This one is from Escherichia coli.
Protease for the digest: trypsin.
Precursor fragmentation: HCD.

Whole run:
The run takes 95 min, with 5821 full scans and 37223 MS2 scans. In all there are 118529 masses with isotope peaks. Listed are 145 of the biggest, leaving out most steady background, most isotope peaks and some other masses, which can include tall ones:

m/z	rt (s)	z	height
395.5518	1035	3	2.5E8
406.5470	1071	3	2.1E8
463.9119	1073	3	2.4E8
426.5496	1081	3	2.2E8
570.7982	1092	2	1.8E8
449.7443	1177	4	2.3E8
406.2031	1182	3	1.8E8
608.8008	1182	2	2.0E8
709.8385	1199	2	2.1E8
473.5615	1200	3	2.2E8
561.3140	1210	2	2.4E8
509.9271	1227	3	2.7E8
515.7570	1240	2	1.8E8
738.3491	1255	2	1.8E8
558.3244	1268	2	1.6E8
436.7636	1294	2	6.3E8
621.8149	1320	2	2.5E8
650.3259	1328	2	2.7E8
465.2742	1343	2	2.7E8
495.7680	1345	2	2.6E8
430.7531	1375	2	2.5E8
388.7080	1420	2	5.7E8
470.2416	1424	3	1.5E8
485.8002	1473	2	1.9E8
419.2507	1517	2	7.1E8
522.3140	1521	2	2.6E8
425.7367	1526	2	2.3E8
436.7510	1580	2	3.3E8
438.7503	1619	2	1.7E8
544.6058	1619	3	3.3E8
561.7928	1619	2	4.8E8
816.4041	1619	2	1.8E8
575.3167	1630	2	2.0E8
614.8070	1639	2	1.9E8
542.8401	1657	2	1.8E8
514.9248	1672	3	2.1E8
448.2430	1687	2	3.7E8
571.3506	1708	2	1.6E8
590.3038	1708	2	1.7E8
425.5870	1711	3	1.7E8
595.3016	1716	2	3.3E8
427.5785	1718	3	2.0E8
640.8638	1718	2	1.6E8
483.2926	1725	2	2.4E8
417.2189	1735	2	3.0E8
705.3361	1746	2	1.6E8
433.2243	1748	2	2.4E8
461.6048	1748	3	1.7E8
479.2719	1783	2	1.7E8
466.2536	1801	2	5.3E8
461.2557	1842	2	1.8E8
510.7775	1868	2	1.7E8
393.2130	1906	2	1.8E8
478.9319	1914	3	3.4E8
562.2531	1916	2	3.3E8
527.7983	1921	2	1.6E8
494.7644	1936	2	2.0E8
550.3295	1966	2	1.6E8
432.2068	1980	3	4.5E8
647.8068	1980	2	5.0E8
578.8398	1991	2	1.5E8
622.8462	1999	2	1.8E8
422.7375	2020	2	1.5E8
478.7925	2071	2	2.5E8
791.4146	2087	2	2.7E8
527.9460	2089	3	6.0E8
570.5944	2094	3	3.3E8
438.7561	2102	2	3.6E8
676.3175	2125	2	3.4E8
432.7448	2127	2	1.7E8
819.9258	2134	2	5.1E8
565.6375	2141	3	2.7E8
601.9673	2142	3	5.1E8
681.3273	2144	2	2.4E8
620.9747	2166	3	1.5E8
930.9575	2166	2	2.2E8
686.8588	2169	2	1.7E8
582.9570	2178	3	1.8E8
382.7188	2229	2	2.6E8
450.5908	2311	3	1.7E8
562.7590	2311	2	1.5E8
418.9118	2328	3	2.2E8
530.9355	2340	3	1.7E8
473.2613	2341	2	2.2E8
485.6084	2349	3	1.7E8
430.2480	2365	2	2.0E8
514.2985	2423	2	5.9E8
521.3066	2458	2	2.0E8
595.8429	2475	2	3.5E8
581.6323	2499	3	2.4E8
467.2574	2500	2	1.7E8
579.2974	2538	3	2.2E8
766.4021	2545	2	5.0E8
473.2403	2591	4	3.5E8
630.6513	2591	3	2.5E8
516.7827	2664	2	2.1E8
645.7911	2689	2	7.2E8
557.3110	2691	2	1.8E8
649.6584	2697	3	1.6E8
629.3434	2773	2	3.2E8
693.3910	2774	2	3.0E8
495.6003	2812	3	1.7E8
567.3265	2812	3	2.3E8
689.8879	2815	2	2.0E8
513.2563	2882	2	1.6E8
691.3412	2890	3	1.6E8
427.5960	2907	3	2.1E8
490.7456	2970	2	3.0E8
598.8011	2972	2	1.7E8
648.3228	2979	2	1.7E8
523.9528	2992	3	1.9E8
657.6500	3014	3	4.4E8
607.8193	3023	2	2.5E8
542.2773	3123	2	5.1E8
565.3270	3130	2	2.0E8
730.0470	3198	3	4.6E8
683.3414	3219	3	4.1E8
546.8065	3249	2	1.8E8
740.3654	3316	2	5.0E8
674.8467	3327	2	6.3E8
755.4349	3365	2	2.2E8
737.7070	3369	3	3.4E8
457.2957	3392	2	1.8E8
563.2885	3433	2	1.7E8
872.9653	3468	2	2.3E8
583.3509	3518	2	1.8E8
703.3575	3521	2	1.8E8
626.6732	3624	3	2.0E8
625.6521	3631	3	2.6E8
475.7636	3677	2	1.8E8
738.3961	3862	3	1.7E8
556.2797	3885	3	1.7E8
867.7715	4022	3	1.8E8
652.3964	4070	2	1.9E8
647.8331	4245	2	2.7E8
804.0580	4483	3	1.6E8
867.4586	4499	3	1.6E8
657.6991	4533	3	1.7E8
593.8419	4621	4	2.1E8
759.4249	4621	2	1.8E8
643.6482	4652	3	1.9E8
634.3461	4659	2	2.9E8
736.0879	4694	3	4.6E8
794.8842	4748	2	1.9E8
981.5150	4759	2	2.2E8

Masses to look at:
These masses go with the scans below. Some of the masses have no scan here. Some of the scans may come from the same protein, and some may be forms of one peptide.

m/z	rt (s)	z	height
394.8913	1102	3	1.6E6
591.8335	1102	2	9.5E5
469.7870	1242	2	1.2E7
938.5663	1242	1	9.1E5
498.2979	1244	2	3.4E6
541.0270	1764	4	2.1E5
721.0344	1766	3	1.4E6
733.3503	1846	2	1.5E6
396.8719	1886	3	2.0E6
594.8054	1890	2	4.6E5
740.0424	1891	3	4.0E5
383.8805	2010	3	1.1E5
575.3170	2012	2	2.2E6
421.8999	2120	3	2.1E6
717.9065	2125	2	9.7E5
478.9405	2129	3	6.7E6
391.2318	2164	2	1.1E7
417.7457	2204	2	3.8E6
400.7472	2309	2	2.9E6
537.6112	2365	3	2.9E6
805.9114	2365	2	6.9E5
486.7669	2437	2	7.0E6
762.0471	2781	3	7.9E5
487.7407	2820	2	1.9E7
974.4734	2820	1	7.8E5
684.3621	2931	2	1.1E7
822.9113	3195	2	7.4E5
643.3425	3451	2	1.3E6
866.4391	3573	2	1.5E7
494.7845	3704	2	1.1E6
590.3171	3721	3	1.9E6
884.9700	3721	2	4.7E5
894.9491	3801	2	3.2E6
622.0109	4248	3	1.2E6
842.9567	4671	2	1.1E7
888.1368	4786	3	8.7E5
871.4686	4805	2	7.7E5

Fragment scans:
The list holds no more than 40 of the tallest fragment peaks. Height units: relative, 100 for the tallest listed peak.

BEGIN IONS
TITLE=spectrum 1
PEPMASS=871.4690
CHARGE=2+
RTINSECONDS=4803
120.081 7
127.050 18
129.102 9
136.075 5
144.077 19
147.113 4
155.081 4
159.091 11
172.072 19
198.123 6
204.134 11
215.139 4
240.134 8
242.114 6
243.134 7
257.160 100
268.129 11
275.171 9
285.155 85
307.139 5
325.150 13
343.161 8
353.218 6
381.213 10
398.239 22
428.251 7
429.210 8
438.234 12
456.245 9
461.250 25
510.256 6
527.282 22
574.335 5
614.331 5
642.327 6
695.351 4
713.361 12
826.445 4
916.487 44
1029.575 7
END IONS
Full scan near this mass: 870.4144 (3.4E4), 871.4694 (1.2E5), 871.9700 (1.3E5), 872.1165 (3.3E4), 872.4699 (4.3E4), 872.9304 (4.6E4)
Peak labels: {"y1 +K": 147.113, "y2 +G": 204.134, "y3 +A": 275.171, "y4 +W": 461.250, "y5 +I": 574.335, "y9": 916.487, "y10 +L": 1029.575, "b1 +[Carbamidomethyl]-N": 172.072, "b2 +L": 285.155, "b3 +I": 398.239, "b4 +E": 527.282, "b5 +W": 713.361, "b6 +L": 826.445, "y1-H2O": 129.102, "b2-NH3": 268.129, "b3-NH3": 381.213, "b4-NH3": 510.256, "b5-H2O": 695.351, "a1": 144.077, "a2": 257.160, "int(PG)": 155.081, "int(TI)": 215.139, "int(PGS)": 242.114, "int(IE)": 243.134, "int(PGST)": 343.161, "int(IEW)": 429.210, "int(PGSTI)": 456.245, "int(PGSTIW)": 642.327, "immonium W": 159.091}
ID: [Carbamidomethyl]-NLIEWLPGSTIWAGK
Confidence in the match: 0.85
Source protein: Maltoporin (lamB, Q8X5W7)

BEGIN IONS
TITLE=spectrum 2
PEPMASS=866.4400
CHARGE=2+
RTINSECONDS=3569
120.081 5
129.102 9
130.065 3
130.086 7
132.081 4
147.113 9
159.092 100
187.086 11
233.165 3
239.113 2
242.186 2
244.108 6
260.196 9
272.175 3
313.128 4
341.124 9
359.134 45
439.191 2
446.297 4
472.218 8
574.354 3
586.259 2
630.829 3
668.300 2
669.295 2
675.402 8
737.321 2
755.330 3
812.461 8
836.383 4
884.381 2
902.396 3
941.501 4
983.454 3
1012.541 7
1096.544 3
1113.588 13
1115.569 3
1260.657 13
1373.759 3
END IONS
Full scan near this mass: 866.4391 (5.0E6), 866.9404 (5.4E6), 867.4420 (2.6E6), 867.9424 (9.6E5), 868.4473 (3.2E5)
Peak labels: {"y1 +K": 147.113, "y2 +L": 260.196, "y4 +SV": 446.297, "y5 +Q": 574.354, "y6 +T": 675.402, "y7 +H": 812.461, "y8 +E": 941.501, "y9 +A": 1012.541, "y10 +T": 1113.588, "y11 +F": 1260.657, "y11++": 630.829, "b3 +DGW": 359.134, "b4 +L": 472.218, "y1-H2O": 129.102, "y1-NH3": 130.086, "y2-H2O": 242.186, "b3-H2O": 341.124, "b8-H2O": 902.396, "int(HT)": 239.113, "int(GW)": 244.108, "int(TAEH)": 439.191, "immonium F": 120.081, "immonium W": 159.092}
ID: DGWLFTAEHTQSVLK
Confidence in the match: 0.99
Source protein: Maltoporin (lamB, Q8X5W7)

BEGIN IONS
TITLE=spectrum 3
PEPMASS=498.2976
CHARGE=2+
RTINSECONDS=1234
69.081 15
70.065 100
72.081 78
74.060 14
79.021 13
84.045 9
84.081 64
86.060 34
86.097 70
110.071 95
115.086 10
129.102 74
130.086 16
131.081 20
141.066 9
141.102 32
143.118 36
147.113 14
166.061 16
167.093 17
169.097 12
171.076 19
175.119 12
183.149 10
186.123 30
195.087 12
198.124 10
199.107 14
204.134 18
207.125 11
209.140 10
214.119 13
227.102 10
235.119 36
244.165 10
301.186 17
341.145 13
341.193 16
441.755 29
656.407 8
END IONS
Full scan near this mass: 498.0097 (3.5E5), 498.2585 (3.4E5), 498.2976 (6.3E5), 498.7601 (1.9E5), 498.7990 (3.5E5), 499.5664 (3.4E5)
Peak labels: {"y1 +K": 147.113, "y2 +P": 244.165, "y5 +NLK[Carbamidomethyl]": 656.407, "y7++ +PE": 441.755, "y1-H2O": 129.102, "y1-NH3": 130.086, "a2": 183.149, "int(PEN)": 341.145, "immonium P": 70.065, "immonium E-H2O": 84.045, "immonium K-NH3": 84.081, "immonium L/I": 86.097}
ID: LPENLK[Carbamidomethyl]PK
Confidence in the match: 0.60
Source protein: Glucokinase (glk, P0A6V9), if the peptide is right

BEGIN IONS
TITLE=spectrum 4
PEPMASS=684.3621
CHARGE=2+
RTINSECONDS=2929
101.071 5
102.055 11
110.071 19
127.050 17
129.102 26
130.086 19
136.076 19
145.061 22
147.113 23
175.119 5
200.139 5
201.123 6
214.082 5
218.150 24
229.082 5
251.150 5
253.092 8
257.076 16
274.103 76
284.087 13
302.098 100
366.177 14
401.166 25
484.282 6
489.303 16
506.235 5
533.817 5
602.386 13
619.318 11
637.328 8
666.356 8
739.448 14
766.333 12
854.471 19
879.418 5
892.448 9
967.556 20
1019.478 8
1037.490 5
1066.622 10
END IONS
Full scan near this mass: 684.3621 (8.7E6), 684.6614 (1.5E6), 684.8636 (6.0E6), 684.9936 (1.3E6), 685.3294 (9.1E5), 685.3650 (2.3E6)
Peak labels: none made
ID: no reliable match

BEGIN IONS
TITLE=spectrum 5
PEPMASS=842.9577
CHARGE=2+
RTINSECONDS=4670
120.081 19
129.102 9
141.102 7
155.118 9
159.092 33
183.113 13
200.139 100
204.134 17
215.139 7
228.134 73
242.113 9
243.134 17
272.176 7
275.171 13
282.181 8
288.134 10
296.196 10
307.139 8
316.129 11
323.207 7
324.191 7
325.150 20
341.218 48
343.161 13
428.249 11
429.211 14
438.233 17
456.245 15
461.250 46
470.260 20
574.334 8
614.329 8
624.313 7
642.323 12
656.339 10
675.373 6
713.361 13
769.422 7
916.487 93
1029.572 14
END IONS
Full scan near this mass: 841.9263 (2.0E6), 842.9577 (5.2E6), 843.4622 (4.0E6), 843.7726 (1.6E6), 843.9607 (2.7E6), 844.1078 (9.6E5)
Against scan 1, this peptide measures about 57.02 Da lighter. The peaks in common include that scan's y2, y3, y4, y5, y9 and y10. Shifted by that mass: scan 1's b2 to 228.134, b3 to 341.218, b4 to 470.260, b5 to 656.339, b6 to 769.422.
Peak labels: {"y2 +GK": 204.134, "y3 +A": 275.171, "y4 +W": 461.250, "y5 +I": 574.334, "y9": 916.487, "y10 +L": 1029.572, "b2 +NL": 228.134, "b3 +I": 341.218, "b4 +E": 470.260, "b5 +W": 656.339, "b6 +L": 769.422, "y1-H2O": 129.102, "b3-H2O": 323.207, "b3-NH3": 324.191, "a2": 200.139, "int(TI)": 215.139, "int(PGS)": 242.113, "int(IE)": 243.134, "int(EW-CO)": 288.134, "int(EW)": 316.129, "int(PGST)": 343.161, "int(IEW)": 429.211, "int(PGSTI)": 456.245, "int(PGSTIW)": 642.323, "immonium W": 159.092}
ID: NLIEWLPGSTIWAGK
Confidence in the match: 0.99
Source protein: Maltoporin (lamB, Q8X5W7)

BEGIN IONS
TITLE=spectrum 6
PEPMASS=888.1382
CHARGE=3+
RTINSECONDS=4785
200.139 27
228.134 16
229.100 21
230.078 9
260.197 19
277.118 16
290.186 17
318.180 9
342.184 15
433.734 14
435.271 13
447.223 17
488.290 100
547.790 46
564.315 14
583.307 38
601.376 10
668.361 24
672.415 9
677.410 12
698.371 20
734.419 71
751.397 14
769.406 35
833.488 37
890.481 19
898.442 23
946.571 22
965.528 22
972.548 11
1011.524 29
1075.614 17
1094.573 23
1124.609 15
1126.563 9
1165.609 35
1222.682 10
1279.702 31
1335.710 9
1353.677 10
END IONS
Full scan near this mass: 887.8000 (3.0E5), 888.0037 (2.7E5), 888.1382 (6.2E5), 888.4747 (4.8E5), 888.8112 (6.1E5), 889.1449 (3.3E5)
Peak labels: {"y2 +LK": 260.197, "y4 +PM": 488.290, "y5 +I": 601.376, "y6 +A": 672.415, "y8 +SM": 890.481, "b2 +NL": 228.134, "b8": 898.442, "b9 +I": 1011.524, "b10 +I": 1124.609, "b12 +ND": 1353.677, "a2": 200.139, "int(LGF)": 318.180, "int(IPM)": 342.184}
ID: NLGFSHLEIINDFTAVSMAIPMLK selected as M+1
Confidence in the match: 0.90
Source protein: Glucokinase (glk, P0A6V9)

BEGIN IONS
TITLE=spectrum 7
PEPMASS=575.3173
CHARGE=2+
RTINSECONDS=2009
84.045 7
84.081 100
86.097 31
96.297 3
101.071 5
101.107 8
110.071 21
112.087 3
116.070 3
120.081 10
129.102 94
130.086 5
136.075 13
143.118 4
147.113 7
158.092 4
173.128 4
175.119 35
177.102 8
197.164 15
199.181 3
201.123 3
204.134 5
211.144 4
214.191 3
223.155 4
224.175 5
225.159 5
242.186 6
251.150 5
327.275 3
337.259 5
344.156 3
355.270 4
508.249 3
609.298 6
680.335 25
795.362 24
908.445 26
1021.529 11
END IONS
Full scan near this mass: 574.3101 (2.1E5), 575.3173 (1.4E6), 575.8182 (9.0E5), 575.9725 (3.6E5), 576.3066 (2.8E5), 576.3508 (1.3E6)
Peak labels: {"y1 +R": 175.119, "y4 +FAD": 508.249, "y5 +T": 609.298, "y6 +A": 680.335, "y7 +D": 795.362, "y8 +I": 908.445, "y9 +L": 1021.529, "b2 +KL": 242.186, "b3 +I": 355.270, "y1-NH3": 158.092, "y3-NH3": 344.156, "b2-H2O": 224.175, "b2-NH3": 225.159, "b3-H2O": 337.259, "a1": 101.107, "a2": 214.191, "a3": 327.275, "immonium K-NH3": 84.081, "immonium L/I": 86.097, "immonium R-NH3": 112.087, "immonium F": 120.081}
ID: KLIDATFADR
Confidence in the match: 0.99
Source protein: Succinylornithine transaminase (astC, P77581)

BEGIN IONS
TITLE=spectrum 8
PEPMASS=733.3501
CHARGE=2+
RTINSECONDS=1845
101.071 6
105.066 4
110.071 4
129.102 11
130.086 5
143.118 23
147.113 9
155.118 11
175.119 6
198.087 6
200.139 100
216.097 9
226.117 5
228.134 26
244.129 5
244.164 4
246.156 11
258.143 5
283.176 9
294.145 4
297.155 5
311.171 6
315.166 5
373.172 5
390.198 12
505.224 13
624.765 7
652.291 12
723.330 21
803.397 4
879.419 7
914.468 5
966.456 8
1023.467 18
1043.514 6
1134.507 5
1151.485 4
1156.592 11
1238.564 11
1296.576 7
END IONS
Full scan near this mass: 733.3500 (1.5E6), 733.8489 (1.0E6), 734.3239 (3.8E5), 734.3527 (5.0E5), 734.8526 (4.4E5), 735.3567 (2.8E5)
Peak labels: {"y1 +K": 147.113, "y3 +NE": 390.198, "y4 +D": 505.224, "y5 +F": 652.291, "y6 +A": 723.330, "y8 +GV": 879.419, "y9 +S": 966.456, "y10 +G": 1023.467, "y12 +SQ": 1238.564, "b2 +[Carbamidomethyl]-GL": 228.134, "b3 +S": 315.166, "y1-H2O": 129.102, "y1-NH3": 130.086, "y2-H2O": 258.143, "y3-NH3": 373.172, "y11-NH3": 1134.507, "b3-H2O": 297.155, "a2": 200.139, "int(SQ-H2O)": 198.087, "int(SQ)": 216.097, "int(SGV-H2O)": 226.117, "int(SGV)": 244.129, "immonium Q": 101.071}
ID: [Carbamidomethyl]-GLSQGSGVAFDNEK
Confidence in the match: 0.70
Source protein: Maltoporin (lamB, Q8X5W7), if the peptide is right

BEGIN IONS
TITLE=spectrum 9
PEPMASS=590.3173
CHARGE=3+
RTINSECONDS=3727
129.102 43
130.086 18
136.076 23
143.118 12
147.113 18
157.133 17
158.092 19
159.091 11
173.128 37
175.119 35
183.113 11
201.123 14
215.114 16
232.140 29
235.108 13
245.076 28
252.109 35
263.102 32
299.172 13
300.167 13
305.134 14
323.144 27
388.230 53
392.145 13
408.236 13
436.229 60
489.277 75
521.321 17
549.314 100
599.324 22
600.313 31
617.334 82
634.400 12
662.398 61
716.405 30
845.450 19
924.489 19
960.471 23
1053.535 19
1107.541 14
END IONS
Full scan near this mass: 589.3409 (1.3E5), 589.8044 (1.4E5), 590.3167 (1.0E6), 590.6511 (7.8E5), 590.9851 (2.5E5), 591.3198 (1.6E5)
Peak labels: {"y1 +R": 175.119, "y2 +G": 232.140, "y4 +GV": 388.230, "y5 +T": 489.277, "y6 +Q": 617.334, "y7 +V": 716.405, "y8 +E": 845.450, "y9 +D": 960.471, "y10 +F": 1107.541, "b2 +HN": 252.109, "b3 +A": 323.144, "b4 +L": 436.229, "b5 +L": 549.314, "b6 +I": 662.398, "b8 +FD": 924.489, "b9 +E": 1053.535, "y1-NH3": 158.092, "y2-NH3": 215.114, "y6-H2O": 599.324, "y6-NH3": 600.313, "y6-H2O++": 300.167, "b3-H2O": 305.134, "a4": 408.236, "a5": 521.321, "a6": 634.400, "int(FD-CO)": 235.108, "int(DE)": 245.076, "int(FD)": 263.102, "int(NAL)": 299.172, "int(FDE)": 392.145}
ID: HNALLIFDEVQTGVGR
Confidence in the match: 0.99
Source protein: Succinylornithine transaminase (astC, P77581)

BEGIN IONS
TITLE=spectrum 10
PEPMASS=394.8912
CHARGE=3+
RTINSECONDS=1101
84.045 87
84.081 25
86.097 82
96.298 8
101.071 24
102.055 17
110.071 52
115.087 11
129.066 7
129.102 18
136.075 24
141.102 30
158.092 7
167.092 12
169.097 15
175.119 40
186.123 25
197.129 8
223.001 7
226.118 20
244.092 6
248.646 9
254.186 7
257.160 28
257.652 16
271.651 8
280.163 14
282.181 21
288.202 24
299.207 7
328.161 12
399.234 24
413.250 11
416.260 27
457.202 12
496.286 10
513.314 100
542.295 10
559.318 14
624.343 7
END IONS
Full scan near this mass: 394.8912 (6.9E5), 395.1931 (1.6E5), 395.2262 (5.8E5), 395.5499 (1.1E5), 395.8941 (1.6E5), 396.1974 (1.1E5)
Peak labels: {"y1 +R": 175.119, "y2 +I": 288.202, "y3 +Q": 416.260, "y4 +P": 513.314, "y4++": 257.160, "b2 +[Carbamidomethyl]-LK": 299.207, "b3 +N": 413.250, "b4 +E": 542.295, "b4++": 271.651, "y1-NH3": 158.092, "y3-NH3": 399.234, "y4-NH3": 496.286, "y4-NH3++": 248.646, "y5-NH3": 624.343, "b2-NH3": 282.181, "b2-H2O++": 141.102, "int(QP)": 226.118, "int(NE)": 244.092, "immonium E-H2O": 84.045, "immonium K-NH3": 84.081, "immonium L/I": 86.097, "immonium Q": 101.071, "immonium E": 102.055}
ID: [Carbamidomethyl]-LKNEQPQIR
Confidence in the match: 0.70
Not ruled out: LK[Carbamidomethyl]NEQPQIR, probability 0.05
These differ only in where the modification sits.
Source protein: Intermembrane phospholipid transport system binding protein MlaC (mlaC, P0ADV7), if the peptide is right

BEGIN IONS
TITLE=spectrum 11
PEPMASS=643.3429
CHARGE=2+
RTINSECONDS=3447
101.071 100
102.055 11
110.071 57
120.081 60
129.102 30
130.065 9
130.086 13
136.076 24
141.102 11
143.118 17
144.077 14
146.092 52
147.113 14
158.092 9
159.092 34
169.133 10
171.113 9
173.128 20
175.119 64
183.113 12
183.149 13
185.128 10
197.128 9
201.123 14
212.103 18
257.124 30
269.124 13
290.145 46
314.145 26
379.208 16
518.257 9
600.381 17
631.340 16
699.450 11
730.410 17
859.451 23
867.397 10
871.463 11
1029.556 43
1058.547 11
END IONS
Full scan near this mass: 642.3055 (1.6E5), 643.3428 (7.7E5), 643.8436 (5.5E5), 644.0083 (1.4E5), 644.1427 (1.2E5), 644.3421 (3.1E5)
Peak labels: {"y1 +R": 175.119, "y5": 600.381, "y6 +V": 699.450, "y9 +DDE": 1058.547, "y1-NH3": 158.092, "immonium Q": 101.071, "immonium E": 102.055}
ID: LNDDEVLQALR
Confidence in the match: 0.90
Source protein: D-phenylhydantoinase (hyuA, Q8XD79)

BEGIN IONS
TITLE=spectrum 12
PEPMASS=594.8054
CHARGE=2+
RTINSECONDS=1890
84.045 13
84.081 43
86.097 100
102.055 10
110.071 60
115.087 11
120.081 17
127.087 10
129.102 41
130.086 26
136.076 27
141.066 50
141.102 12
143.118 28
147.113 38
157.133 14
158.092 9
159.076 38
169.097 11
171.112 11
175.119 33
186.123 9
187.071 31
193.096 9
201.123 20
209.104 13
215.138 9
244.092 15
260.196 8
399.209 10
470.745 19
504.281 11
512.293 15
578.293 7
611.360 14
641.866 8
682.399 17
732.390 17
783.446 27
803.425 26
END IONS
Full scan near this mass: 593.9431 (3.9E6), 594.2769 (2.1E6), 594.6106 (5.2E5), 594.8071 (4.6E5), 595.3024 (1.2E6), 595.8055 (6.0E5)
Peak labels: {"y1 +R": 175.119, "y4 +ELS": 504.281, "y6 +LD": 732.390, "y7 +A": 803.425, "y8++ +H": 470.745, "y1-NH3": 158.092, "immonium E-H2O": 84.045, "immonium L/I": 86.097, "immonium E": 102.055, "immonium H": 110.071, "immonium F": 120.081}
ID: FTHALDELSR
Confidence in the match: 0.99
Source protein: VOC family protein (yecM, A0A0H3JFX6)
Apparently also in the isolation window: DAGYTAVISHR, 2+, precursor 595.30. Ions: b2 187.071, b3 244.092, y3 399.209, y4 512.293, y5 611.360, y6 682.399, y7 783.446

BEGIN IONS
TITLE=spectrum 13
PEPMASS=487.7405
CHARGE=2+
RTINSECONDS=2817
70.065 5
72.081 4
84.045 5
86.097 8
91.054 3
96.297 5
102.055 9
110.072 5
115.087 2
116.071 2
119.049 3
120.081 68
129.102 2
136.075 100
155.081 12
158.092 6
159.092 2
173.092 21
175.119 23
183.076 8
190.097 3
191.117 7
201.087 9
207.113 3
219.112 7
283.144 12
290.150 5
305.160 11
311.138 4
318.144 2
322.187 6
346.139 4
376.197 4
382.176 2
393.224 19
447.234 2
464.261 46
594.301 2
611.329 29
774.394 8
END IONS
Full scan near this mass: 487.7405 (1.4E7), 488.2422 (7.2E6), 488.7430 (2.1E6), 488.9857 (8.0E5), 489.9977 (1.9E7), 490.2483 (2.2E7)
Peak labels: {"y1 +R": 175.119, "y2 +F": 322.187, "y3 +A": 393.224, "y4 +A": 464.261, "y5 +F": 611.329, "y6 +Y": 774.394, "b2 +EA": 201.087, "y1-NH3": 158.092, "y2-NH3": 305.160, "y3-NH3": 376.197, "y4-NH3": 447.234, "y5-NH3": 594.301, "b2-H2O": 183.076, "b3-H2O": 346.139, "a1": 102.055, "a2": 173.092, "int(FA-CO)": 191.117, "int(FA)": 219.112, "int(YF-CO)": 283.144, "int(FAA)": 290.150, "int(YF)": 311.138, "int(AYF)": 382.176, "immonium E-H2O": 84.045, "immonium F": 120.081, "immonium Y": 136.075}
ID: EAYFAAFR
Confidence in the match: 0.99
Source protein: Intermembrane phospholipid transport system binding protein MlaC (mlaC, P0ADV7)

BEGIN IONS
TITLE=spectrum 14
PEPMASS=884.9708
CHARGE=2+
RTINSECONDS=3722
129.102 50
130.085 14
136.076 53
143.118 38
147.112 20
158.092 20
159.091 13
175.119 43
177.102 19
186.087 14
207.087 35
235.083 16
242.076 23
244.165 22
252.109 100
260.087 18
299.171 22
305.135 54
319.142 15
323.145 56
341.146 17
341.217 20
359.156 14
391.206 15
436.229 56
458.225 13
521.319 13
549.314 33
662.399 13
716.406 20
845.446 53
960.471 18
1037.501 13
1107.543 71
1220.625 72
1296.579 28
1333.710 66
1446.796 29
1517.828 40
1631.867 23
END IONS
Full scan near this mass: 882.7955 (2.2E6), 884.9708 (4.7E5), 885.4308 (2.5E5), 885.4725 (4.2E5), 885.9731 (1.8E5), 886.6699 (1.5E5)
The same neutral mass as scan 9, in a different charge state and at about the same time. The peaks in common include scan 9's b4, b5, b6, y1, y7, y8, y9 and y10.
Peak labels: {"y1 +R": 175.119, "y7": 716.406, "y8 +E": 845.446, "y9 +D": 960.471, "y10 +F": 1107.543, "y11 +I": 1220.625, "y12 +L": 1333.710, "y13 +L": 1446.796, "y14 +A": 1517.828, "y15 +N": 1631.867, "b2 +HN": 252.109, "b3 +A": 323.145, "b4 +L": 436.229, "b5 +L": 549.314, "b6 +I": 662.399, "y1-NH3": 158.092, "b2-NH3": 235.083, "b3-H2O": 305.135, "a5": 521.319, "int(NA)": 186.087, "int(NAL)": 299.171, "int(EVQT)": 458.225}
ID: HNALLIFDEVQTGVGR
Confidence in the match: 0.99
Source protein: Succinylornithine transaminase (astC, P77581)

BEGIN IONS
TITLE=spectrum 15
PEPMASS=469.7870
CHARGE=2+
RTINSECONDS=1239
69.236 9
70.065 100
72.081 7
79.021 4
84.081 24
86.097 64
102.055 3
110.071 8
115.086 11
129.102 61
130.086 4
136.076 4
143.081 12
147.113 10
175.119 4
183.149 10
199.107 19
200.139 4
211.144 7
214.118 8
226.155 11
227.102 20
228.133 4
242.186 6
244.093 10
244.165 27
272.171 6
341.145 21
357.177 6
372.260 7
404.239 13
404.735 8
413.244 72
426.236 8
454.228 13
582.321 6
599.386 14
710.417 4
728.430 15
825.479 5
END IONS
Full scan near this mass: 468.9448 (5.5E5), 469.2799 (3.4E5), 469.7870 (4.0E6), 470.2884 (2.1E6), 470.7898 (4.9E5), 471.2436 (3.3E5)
Peak labels: {"y1 +K": 147.113, "y2 +P": 244.165, "y3 +K": 372.260, "y5 +NL": 599.386, "y6 +E": 728.430, "y7 +P": 825.479, "y7++": 413.244, "b2 +LP": 211.144, "b4 +EN": 454.228, "y1-H2O": 129.102, "y1-NH3": 130.086, "y2-H2O": 226.155, "y6-H2O": 710.417, "y7-H2O++": 404.239, "y7-NH3++": 404.735, "a2": 183.149, "a4": 426.236, "int(PE-CO)": 199.107, "int(NL-CO)": 200.139, "int(PE)": 227.102, "int(NL)": 228.133, "int(LK)": 242.186, "int(EN)": 244.093, "int(PEN)": 341.145, "int(ENL)": 357.177, "int(PENLK)": 582.321, "immonium P": 70.065, "immonium K-NH3": 84.081, "immonium L/I": 86.097, "immonium E": 102.055}
ID: LPENLKPK
Confidence in the match: 0.99
Source protein: Glucokinase (glk, P0A6V9)

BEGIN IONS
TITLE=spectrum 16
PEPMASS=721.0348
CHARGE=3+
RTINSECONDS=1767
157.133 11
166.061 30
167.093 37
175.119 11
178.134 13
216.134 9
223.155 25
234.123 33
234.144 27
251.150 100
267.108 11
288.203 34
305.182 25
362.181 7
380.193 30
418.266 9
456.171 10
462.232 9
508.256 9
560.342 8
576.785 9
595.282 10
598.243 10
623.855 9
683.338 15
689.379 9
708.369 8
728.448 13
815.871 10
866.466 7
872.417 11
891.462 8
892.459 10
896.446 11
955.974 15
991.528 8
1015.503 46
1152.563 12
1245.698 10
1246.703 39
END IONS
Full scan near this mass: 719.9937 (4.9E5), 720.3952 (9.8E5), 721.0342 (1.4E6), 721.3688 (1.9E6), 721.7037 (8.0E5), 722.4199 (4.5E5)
Peak labels: {"y2 +SK": 234.144, "y3 +A": 305.182, "y4 +I": 418.266, "y6 +AA": 560.342, "y10": 1015.503, "y10++": 508.256, "y11 +H": 1152.563, "y11++": 576.785, "y18++": 891.462, "y19++ +E": 955.974, "y20+++ +H": 683.338, "b2 +LH": 251.150, "b3 +E": 380.193, "b6 +SGA": 595.282, "b7 +L": 708.369, "b17++": 872.417, "y2-H2O": 216.134, "b3-H2O": 362.181, "b9-H2O": 892.459, "b10-H2O": 991.528, "a2": 223.155, "int(HE)": 267.108, "int(PEND)": 456.171, "int(PENDAA)": 598.243}
ID: LHESGALTTVHPENDAAIASK
Confidence in the match: 0.99
Source protein: D-phenylhydantoinase (hyuA, Q8XD79)

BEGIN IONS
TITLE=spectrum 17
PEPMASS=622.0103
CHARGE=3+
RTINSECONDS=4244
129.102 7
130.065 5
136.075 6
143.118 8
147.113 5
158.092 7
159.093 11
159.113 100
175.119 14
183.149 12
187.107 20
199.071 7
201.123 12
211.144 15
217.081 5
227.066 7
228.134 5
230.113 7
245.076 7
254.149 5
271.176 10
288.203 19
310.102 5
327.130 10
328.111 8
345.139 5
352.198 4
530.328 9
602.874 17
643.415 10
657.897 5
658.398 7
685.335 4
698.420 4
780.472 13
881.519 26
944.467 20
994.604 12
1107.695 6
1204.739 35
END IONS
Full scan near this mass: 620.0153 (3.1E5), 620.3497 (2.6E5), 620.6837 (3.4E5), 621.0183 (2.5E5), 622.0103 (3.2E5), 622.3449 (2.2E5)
Peak labels: {"y1 +R": 175.119, "y2 +L": 288.203, "y4 +IE": 530.328, "y5 +L": 643.415, "y6 +H": 780.472, "y7 +T": 881.519, "y8 +I": 994.604, "y9 +L": 1107.695, "y10 +P": 1204.739, "y10++": 602.874, "b2 +SV": 187.107, "y1-NH3": 158.092, "y2-NH3": 271.176, "y11-H2O++": 657.897, "a2": 159.113, "int(PL-CO)": 183.149, "int(DT-H2O)": 199.071, "int(PL)": 211.144, "int(DT)": 217.081, "int(ED-H2O)": 227.066, "int(TQ)": 230.113, "int(ED)": 245.076, "int(DTQ-H2O)": 327.130, "int(DTQ)": 345.139, "int(ITH)": 352.198, "y11-H2O++ M+1": 658.398}
ID: SVEDTQPLITHLIELR
Confidence in the match: 0.99
Source protein: Sec-independent protein translocase protein TatC (tatC, P69424)

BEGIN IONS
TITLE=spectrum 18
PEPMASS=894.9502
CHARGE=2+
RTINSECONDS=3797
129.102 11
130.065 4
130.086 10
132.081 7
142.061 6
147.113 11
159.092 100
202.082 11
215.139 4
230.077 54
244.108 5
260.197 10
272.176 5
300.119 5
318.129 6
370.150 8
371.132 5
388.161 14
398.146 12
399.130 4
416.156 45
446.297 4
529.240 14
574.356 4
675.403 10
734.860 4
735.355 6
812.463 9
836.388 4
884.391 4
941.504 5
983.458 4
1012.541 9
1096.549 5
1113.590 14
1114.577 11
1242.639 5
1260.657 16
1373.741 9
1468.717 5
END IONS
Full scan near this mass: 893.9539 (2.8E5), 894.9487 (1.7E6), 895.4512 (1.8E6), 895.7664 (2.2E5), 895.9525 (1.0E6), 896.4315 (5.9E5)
Relative to scan 2, the neutral mass is about 57.02 Da heavier. Recurring here: that scan's y4, y5, y6, y7, y8, y9, y10 and y11. Moved by the same mass: scan 2's b3 to 416.156, b4 to 529.240.
Peak labels: {"y1 +K": 147.113, "y2 +L": 260.197, "y4 +SV": 446.297, "y5 +Q": 574.356, "y6 +T": 675.403, "y7 +H": 812.463, "y8 +E": 941.504, "y9 +A": 1012.541, "y10 +T": 1113.590, "y11 +F": 1260.657, "y12 +L": 1373.741, "b2 +[Carbamidomethyl]-DG": 230.077, "b3 +W": 416.156, "b4 +L": 529.240, "y1-H2O": 129.102, "y1-NH3": 130.086, "y11-H2O": 1242.639, "b3-H2O": 398.146, "a2": 202.082, "a3": 388.161, "int(GW)": 244.108, "immonium W": 159.092}
ID: [Carbamidomethyl]-DGWLFTAEHTQSVLK
Confidence in the match: 0.70
Source protein: Maltoporin (lamB, Q8X5W7), if the peptide is right

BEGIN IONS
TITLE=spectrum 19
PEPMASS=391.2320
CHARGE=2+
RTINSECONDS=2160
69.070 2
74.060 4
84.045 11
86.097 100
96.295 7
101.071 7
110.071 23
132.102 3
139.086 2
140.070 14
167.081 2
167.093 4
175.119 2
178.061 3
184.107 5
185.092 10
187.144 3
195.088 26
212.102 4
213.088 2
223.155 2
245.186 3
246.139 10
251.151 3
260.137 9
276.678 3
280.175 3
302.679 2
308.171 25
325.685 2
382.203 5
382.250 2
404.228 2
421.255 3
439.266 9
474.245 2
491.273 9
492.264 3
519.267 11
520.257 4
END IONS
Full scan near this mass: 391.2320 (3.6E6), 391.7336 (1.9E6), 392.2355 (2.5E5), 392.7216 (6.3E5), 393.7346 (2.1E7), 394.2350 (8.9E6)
Peak labels: {"y1 +L": 132.102, "y2 +I": 245.186, "y4 +GH": 439.266, "y5++ +L": 276.678, "b6++": 325.685, "y4-H2O": 421.255, "b2-H2O": 212.102, "b2-NH3": 213.088, "b5-H2O": 519.267, "b5-NH3": 520.257, "b5-H2O++": 260.137, "a1": 101.071, "int(GH-CO)": 167.093, "int(GH)": 195.088, "int(HI-CO)": 223.155, "int(HI)": 251.151, "int(LGH)": 308.171, "immonium T": 74.060, "immonium Q-NH3": 84.045, "immonium L/I": 86.097, "immonium H": 110.071}
ID: QTLGHIL
Confidence in the match: 0.99
Source protein: Glucokinase (glk, P0A6V9)

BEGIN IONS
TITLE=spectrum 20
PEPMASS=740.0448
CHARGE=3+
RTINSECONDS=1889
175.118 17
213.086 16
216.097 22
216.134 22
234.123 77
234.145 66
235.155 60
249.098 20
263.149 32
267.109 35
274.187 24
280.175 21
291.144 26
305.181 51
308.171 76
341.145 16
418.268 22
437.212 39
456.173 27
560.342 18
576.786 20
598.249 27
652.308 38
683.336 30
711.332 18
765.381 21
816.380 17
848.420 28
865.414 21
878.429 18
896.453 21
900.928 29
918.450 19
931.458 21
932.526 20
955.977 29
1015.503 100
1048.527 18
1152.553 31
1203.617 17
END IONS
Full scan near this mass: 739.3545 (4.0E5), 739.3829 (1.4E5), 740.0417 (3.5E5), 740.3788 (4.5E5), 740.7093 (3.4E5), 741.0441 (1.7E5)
Compared with scan 16, this peptide measures about 57.03 Da heavier. Shared peaks include scan 16's y3, y4, y6, y10, y11, y11++, y19++ and y20+++. Moved by the same mass, divided by the ion's charge: scan 16's b2 to 308.171, b3 to 437.212, b6 to 652.308, b7 to 765.381, b17++ to 900.928.
Peak labels: {"y2 +SK": 234.145, "y3 +A": 305.181, "y4 +I": 418.268, "y6 +AA": 560.342, "y9 +END": 918.450, "y10 +P": 1015.503, "y11 +H": 1152.553, "y11++": 576.786, "y19++": 955.977, "y20+++ +H": 683.336, "b2 +[Carbamidomethyl]-LH": 308.171, "b3 +E": 437.212, "b6 +SGA": 652.308, "b7 +L": 765.381, "b11": 1203.617, "b16++": 865.414, "b17++ +A": 900.928, "y2-H2O": 216.134, "b8-H2O": 848.420, "b10-H2O": 1048.527, "a2": 280.175, "int(SGA)": 216.097, "int(HE-H2O)": 249.098, "int(HE)": 267.109, "int(PEN)": 341.145, "int(PEND)": 456.173, "int(PENDAA)": 598.249}
ID: [Carbamidomethyl]-LHESGALTTVHPENDAAIASK
Confidence in the match: 0.55
Not ruled out: LH[Carbamidomethyl]ESGALTTVHPENDAAIASK, probability 0.15
These differ only in where the modification sits.
Source protein: D-phenylhydantoinase (hyuA, Q8XD79), if the peptide is right

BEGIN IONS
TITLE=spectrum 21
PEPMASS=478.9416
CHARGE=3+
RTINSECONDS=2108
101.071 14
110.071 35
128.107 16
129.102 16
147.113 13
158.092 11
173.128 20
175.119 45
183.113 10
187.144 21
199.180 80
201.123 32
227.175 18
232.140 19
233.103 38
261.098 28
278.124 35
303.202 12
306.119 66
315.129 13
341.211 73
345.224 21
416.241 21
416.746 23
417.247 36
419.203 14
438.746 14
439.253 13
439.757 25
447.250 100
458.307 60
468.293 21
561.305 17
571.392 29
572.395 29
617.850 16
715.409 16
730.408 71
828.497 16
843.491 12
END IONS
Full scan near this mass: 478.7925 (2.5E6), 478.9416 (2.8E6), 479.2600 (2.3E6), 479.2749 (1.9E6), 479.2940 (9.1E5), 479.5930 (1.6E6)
Peak labels: {"y1 +R": 175.119, "y4 +PPV": 468.293, "y6++ +GR": 341.211, "y8++ +PN[Deamidated]": 447.250, "y10++ +ID": 561.305, "y11++ +I": 617.850, "b2 +VT": 201.123, "y1-NH3": 158.092, "b2-H2O": 183.113, "a2": 173.128, "int(IIDP)": 439.253}
ID: VTIIDPN[Deamidated]GRPPVR
Confidence in the match: 0.98
Source protein: Intermembrane phospholipid transport system binding protein MlaC (mlaC, P0ADV7)

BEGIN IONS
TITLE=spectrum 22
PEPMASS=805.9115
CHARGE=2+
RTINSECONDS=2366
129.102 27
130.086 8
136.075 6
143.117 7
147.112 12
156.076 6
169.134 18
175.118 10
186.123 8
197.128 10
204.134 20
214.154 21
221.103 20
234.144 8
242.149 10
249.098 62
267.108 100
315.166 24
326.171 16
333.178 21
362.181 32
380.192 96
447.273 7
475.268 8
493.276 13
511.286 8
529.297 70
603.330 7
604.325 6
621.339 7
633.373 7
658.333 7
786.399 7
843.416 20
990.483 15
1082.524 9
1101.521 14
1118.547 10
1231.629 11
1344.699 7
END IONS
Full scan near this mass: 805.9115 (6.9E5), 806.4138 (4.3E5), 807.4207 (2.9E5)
Peak labels: {"y1 +K": 147.112, "y2 +G": 204.134, "y3 +E": 333.178, "y5 +PV": 529.297, "y6 +E": 658.333, "y8 +GA": 786.399, "y9 +G": 843.416, "y10 +F": 990.483, "y11 +Q": 1118.547, "y12 +I": 1231.629, "b2 +EH": 267.108, "b3 +L": 380.192, "b4 +I": 493.276, "b5 +Q": 621.339, "b10": 1082.524, "y1-H2O": 129.102, "y1-NH3": 130.086, "y2-H2O": 186.123, "y3-H2O": 315.166, "y5-H2O": 511.286, "y11-NH3": 1101.521, "b2-H2O": 249.098, "b3-H2O": 362.181, "b4-H2O": 475.268, "int(PV-CO)": 169.134, "int(PV)": 197.128, "int(IQ-CO)": 214.154, "int(IQ)": 242.149, "int(EPV)": 326.171}
ID: EHLIQFGGAEPVEGK
Confidence in the match: 0.99
Source protein: Glucokinase (glk, P0A6V9)

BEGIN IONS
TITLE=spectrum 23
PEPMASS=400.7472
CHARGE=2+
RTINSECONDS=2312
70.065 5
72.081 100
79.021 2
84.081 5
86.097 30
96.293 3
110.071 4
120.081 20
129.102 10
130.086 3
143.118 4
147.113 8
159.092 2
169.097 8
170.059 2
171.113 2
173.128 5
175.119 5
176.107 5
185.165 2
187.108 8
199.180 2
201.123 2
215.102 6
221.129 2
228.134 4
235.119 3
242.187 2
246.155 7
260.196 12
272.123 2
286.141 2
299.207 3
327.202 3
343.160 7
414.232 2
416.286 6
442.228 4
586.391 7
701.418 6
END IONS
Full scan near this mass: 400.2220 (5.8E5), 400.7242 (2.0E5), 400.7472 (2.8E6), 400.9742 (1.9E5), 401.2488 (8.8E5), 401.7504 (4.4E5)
Peak labels: {"y1 +K": 147.113, "y2 +L": 260.196, "y4 +GV": 416.286, "y6 +GL": 586.391, "y7 +D": 701.418, "b2 +VD": 215.102, "b3 +G": 272.123, "b5 +LG": 442.228, "y1-H2O": 129.102, "y1-NH3": 130.086, "y2-H2O": 242.187, "a2": 187.108, "a5": 414.232, "int(GL-CO)": 143.118, "int(GL)": 171.113, "int(GLG)": 228.134, "int(DGL)": 286.141, "int(GLGV)": 327.202, "int(DGLG)": 343.160, "immonium V": 72.081, "immonium K-NH3": 84.081, "immonium L/I": 86.097}
ID: VDGLGVLK
Confidence in the match: 0.99
Source protein: PTS system N,N'-diacetylchitobiose-specific EIIB component (chbB, P69830)

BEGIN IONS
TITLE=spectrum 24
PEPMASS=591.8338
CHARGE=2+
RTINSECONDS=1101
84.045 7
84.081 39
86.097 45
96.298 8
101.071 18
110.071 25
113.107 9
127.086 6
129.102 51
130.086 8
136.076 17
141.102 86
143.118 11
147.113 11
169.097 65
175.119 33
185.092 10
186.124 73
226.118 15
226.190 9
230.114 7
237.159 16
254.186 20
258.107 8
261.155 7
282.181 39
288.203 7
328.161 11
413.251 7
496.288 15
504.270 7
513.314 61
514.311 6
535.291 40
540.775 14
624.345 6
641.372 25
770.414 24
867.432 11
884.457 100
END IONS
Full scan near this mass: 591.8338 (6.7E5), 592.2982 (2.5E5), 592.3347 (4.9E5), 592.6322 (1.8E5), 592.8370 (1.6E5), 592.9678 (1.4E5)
Peak labels: {"y1 +R": 175.119, "y2 +I": 288.203, "y4 +PQ": 513.314, "y5 +Q": 641.372, "y6 +E": 770.414, "y7 +N": 884.457, "y8++ +K[Carbamidomethyl]": 535.291, "b3 +LK[Carbamidomethyl]N": 413.251, "y4-NH3": 496.288, "y5-NH3": 624.345, "y7-NH3": 867.432, "b2-NH3": 282.181, "int(QP)": 226.118, "int(EQ-CO)": 230.114, "int(EQ)": 258.107, "immonium E-H2O": 84.045, "immonium L/I": 86.097, "immonium Q": 101.071}
ID: LK[Carbamidomethyl]NEQPQIR
Confidence in the match: 0.70
Not ruled out: [Carbamidomethyl]-LKNEQPQIR, probability 0.20
These differ only in where the modification sits.
Source protein: Intermembrane phospholipid transport system binding protein MlaC (mlaC, P0ADV7)

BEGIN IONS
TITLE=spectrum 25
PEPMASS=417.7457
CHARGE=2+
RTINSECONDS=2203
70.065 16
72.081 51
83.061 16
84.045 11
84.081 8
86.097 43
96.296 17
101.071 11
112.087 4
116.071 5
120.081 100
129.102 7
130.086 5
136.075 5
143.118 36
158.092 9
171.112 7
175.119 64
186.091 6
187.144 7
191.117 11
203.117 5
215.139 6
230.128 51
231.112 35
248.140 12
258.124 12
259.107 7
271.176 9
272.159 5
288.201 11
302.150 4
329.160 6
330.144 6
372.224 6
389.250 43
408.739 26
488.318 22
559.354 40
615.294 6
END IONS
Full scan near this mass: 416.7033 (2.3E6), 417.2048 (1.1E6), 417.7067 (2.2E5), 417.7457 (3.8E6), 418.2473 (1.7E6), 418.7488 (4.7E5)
Peak labels: {"y1 +R": 175.119, "y2 +L": 288.201, "y3 +T": 389.250, "y4 +V": 488.318, "y5 +A": 559.354, "y1-NH3": 158.092, "y2-NH3": 271.176, "y3-NH3": 372.224, "b2-H2O": 258.124, "b2-NH3": 259.107, "b3-H2O": 329.160, "b3-NH3": 330.144, "a1": 101.071, "a2": 248.140, "precursor-H2O++": 408.739, "int(AV-CO)": 143.118, "int(AV)": 171.112, "int(TL-CO)": 187.144, "int(TL)": 215.139, "int(AVT)": 272.159, "immonium V": 72.081, "immonium Q-NH3": 84.045, "immonium L/I": 86.097, "immonium R-NH3": 112.087, "immonium F": 120.081}
ID: QFAVTLR
Confidence in the match: 0.99
Source protein: Large-conductance mechanosensitive channel (mscL, P0A743)

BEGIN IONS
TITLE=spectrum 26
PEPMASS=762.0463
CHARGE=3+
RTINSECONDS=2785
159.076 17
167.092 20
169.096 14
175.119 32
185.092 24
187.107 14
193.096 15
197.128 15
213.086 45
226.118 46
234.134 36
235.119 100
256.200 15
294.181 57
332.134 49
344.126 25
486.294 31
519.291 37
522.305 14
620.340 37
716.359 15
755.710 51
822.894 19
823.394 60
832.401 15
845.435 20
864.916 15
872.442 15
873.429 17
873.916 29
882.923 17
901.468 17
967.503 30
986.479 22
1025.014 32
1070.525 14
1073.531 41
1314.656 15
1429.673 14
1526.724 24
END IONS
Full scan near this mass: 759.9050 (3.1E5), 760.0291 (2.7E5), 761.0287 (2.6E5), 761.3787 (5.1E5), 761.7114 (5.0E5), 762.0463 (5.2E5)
Peak labels: none made
ID: unidentified

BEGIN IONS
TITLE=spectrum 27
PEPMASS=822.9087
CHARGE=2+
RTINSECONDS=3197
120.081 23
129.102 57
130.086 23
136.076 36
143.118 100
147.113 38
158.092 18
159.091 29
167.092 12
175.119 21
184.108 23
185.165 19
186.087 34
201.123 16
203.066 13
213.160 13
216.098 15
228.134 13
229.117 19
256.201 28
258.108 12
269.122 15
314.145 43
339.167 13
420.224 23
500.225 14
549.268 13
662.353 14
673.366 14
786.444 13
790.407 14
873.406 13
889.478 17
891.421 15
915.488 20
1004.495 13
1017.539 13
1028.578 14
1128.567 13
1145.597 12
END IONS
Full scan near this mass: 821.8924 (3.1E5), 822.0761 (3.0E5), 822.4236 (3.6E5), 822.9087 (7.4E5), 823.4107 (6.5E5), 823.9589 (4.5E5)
Peak labels: {"y1 +K": 147.113, "y3 +SW": 420.224, "y4 +E": 549.268, "y5 +L": 662.353, "y6 +Q": 790.407, "y7 +V": 889.478, "y8 +Q": 1017.539, "y9 +Q": 1145.597, "b2 +[Carbamidomethyl]-AG": 186.087, "b3 +Q": 314.145, "b4 +W": 500.225, "y1-H2O": 129.102, "y1-NH3": 130.086, "y9-NH3": 1128.567, "a2": 158.092, "immonium W": 159.091}
ID: [Carbamidomethyl]-AGQWQQVQLESWK
Confidence in the match: 0.70
Source protein: Ribosome maturation factor RimM (rimM, P0A7X8), if the peptide is right

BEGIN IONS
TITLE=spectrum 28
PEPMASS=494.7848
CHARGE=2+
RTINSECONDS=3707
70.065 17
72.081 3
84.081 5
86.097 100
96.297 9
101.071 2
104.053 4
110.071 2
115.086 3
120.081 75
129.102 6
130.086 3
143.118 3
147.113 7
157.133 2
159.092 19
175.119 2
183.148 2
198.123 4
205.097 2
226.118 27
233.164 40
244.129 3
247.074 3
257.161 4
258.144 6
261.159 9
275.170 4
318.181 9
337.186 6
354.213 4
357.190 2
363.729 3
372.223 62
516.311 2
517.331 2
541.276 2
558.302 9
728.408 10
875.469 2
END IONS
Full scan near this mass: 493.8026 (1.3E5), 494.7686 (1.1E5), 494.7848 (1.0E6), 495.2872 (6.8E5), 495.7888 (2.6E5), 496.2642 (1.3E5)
Peak labels: {"y1 +K": 147.113, "y2 +Q": 275.170, "y3 +P": 372.223, "y4 +W": 558.302, "y6 +GL": 728.408, "y7 +F": 875.469, "b2 +LF": 261.159, "b3 +G": 318.181, "y1-H2O": 129.102, "y1-NH3": 130.086, "y2-H2O": 257.161, "y2-NH3": 258.144, "y3-H2O": 354.213, "y4-NH3": 541.276, "a2": 233.164, "int(PQ-CO)": 198.123, "int(FG)": 205.097, "int(PQ)": 226.118, "int(GLW)": 357.190, "immonium P": 70.065, "immonium K-NH3": 84.081, "immonium L/I": 86.097, "immonium Q": 101.071, "immonium F": 120.081, "immonium W": 159.092}
ID: LFGLWPQK
Confidence in the match: 0.99
Source protein: D-phenylhydantoinase (hyuA, Q8XD79)

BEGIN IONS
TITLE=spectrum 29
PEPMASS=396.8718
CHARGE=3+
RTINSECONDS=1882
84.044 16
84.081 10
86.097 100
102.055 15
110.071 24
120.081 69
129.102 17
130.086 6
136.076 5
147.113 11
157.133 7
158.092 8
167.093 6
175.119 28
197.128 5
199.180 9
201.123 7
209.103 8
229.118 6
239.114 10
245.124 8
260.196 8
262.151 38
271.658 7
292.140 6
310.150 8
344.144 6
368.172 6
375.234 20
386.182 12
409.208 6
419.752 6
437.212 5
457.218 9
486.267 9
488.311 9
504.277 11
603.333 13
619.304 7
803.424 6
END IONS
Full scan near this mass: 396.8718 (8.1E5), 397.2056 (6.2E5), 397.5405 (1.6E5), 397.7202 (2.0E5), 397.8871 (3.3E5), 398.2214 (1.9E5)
Same neutral mass as scan 12, at another charge and at about the same time. The peaks in common include that scan's y1, y4 and y7.
Peak labels: {"y1 +R": 175.119, "y2 +S": 262.151, "y3 +L": 375.234, "y4 +E": 504.277, "y5 +D": 619.304, "y7 +AL": 803.424, "b3 +FTH": 386.182, "b4 +A": 457.218, "y1-NH3": 158.092, "y2-NH3": 245.124, "y4-H2O": 486.267, "b3-H2O": 368.172, "int(LS)": 201.123, "int(HA)": 209.103, "int(LD)": 229.118, "int(TH)": 239.114, "int(THA-H2O)": 292.140, "int(THA)": 310.150, "int(HALD)": 437.212, "immonium E-H2O": 84.044, "immonium L/I": 86.097, "immonium E": 102.055, "immonium H": 110.071, "immonium F": 120.081}
ID: FTHALDELSR
Confidence in the match: 0.99
Source protein: VOC family protein (yecM, A0A0H3JFX6)

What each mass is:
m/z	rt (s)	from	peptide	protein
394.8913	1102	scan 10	[Carbamidomethyl]-LKNEQPQIR (uncertain)	mlaC, if the peptide is right
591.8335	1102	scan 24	LK[Carbamidomethyl]NEQPQIR (site uncertain)	mlaC
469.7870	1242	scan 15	LPENLKPK	glk
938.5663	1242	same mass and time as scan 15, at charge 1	LPENLKPK	glk
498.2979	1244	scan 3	LPENLK[Carbamidomethyl]PK (uncertain)	glk, if the peptide is right
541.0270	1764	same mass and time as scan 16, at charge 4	LHESGALTTVHPENDAAIASK	hyuA
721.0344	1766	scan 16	LHESGALTTVHPENDAAIASK	hyuA
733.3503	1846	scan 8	[Carbamidomethyl]-GLSQGSGVAFDNEK (uncertain)	lamB, if the peptide is right
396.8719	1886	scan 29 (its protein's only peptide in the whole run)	FTHALDELSR	yecM (rests on one peptide)
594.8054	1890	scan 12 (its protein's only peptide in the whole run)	FTHALDELSR	yecM (rests on one peptide)
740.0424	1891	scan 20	[Carbamidomethyl]-LHESGALTTVHPENDAAIASK (uncertain)	hyuA, if the peptide is right
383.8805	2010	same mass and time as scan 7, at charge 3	KLIDATFADR	astC
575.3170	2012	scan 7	KLIDATFADR	astC
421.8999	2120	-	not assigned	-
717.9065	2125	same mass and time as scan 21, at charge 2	VTIIDPN[Deamidated]GRPPVR	mlaC
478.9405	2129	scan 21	VTIIDPN[Deamidated]GRPPVR	mlaC
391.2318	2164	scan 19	QTLGHIL	glk
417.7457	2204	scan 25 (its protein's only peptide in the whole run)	QFAVTLR	mscL (rests on one peptide)
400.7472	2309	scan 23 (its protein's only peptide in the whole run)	VDGLGVLK	chbB (rests on one peptide)
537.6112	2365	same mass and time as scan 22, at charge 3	EHLIQFGGAEPVEGK	glk
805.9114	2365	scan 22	EHLIQFGGAEPVEGK	glk
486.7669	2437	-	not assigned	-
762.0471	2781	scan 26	not assigned	-
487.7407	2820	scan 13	EAYFAAFR	mlaC
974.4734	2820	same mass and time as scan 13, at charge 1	EAYFAAFR	mlaC
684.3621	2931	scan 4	not assigned	-
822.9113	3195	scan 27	[Carbamidomethyl]-AGQWQQVQLESWK (uncertain)	rimM, if the peptide is right
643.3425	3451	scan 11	LNDDEVLQALR	hyuA
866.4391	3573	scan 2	DGWLFTAEHTQSVLK	lamB
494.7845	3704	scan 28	LFGLWPQK	hyuA
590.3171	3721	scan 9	HNALLIFDEVQTGVGR	astC
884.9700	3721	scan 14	HNALLIFDEVQTGVGR	astC
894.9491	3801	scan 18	[Carbamidomethyl]-DGWLFTAEHTQSVLK (uncertain)	lamB, if the peptide is right
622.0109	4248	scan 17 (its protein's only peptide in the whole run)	SVEDTQPLITHLIELR	tatC (rests on one peptide)
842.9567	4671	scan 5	NLIEWLPGSTIWAGK	lamB
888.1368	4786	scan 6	NLGFSHLEIINDFTAVSMAIPMLK selected as M+1	glk
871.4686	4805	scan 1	[Carbamidomethyl]-NLIEWLPGSTIWAGK	lamB

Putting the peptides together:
- Scans 1, 2 and 5: 2 peptides of Maltoporin (lamB, Q8X5W7). These scans cover residues 115-129 and 236-250 of its 446 residues. Scans 8 and 18 may belong here too.
- Scans 6, 15, 19 and 22: 4 peptides of Glucokinase (glk, P0A6V9). These scans cover residues 89-112, 114-128, 209-216 and 315-321 of its 321 residues. Scan 3 may belong here too.
- Scans 7, 9 and 14: 2 peptides of Succinylornithine transaminase (astC, P77581). These scans cover residues 89-98 and 216-231 of its 406 residues.
- Scans 11, 16 and 28: 3 peptides of D-phenylhydantoinase (hyuA, Q8XD79). These scans cover residues 160-170, 172-192 and 373-380 of its 461 residues. Scan 20 may belong here too.
- Scans 13, 21 and 24: 3 peptides of Intermembrane phospholipid transport system binding protein MlaC (mlaC, P0ADV7). These scans cover residues 42-50, 91-98 and 135-147 of its 211 residues. Scan 10 may belong here too.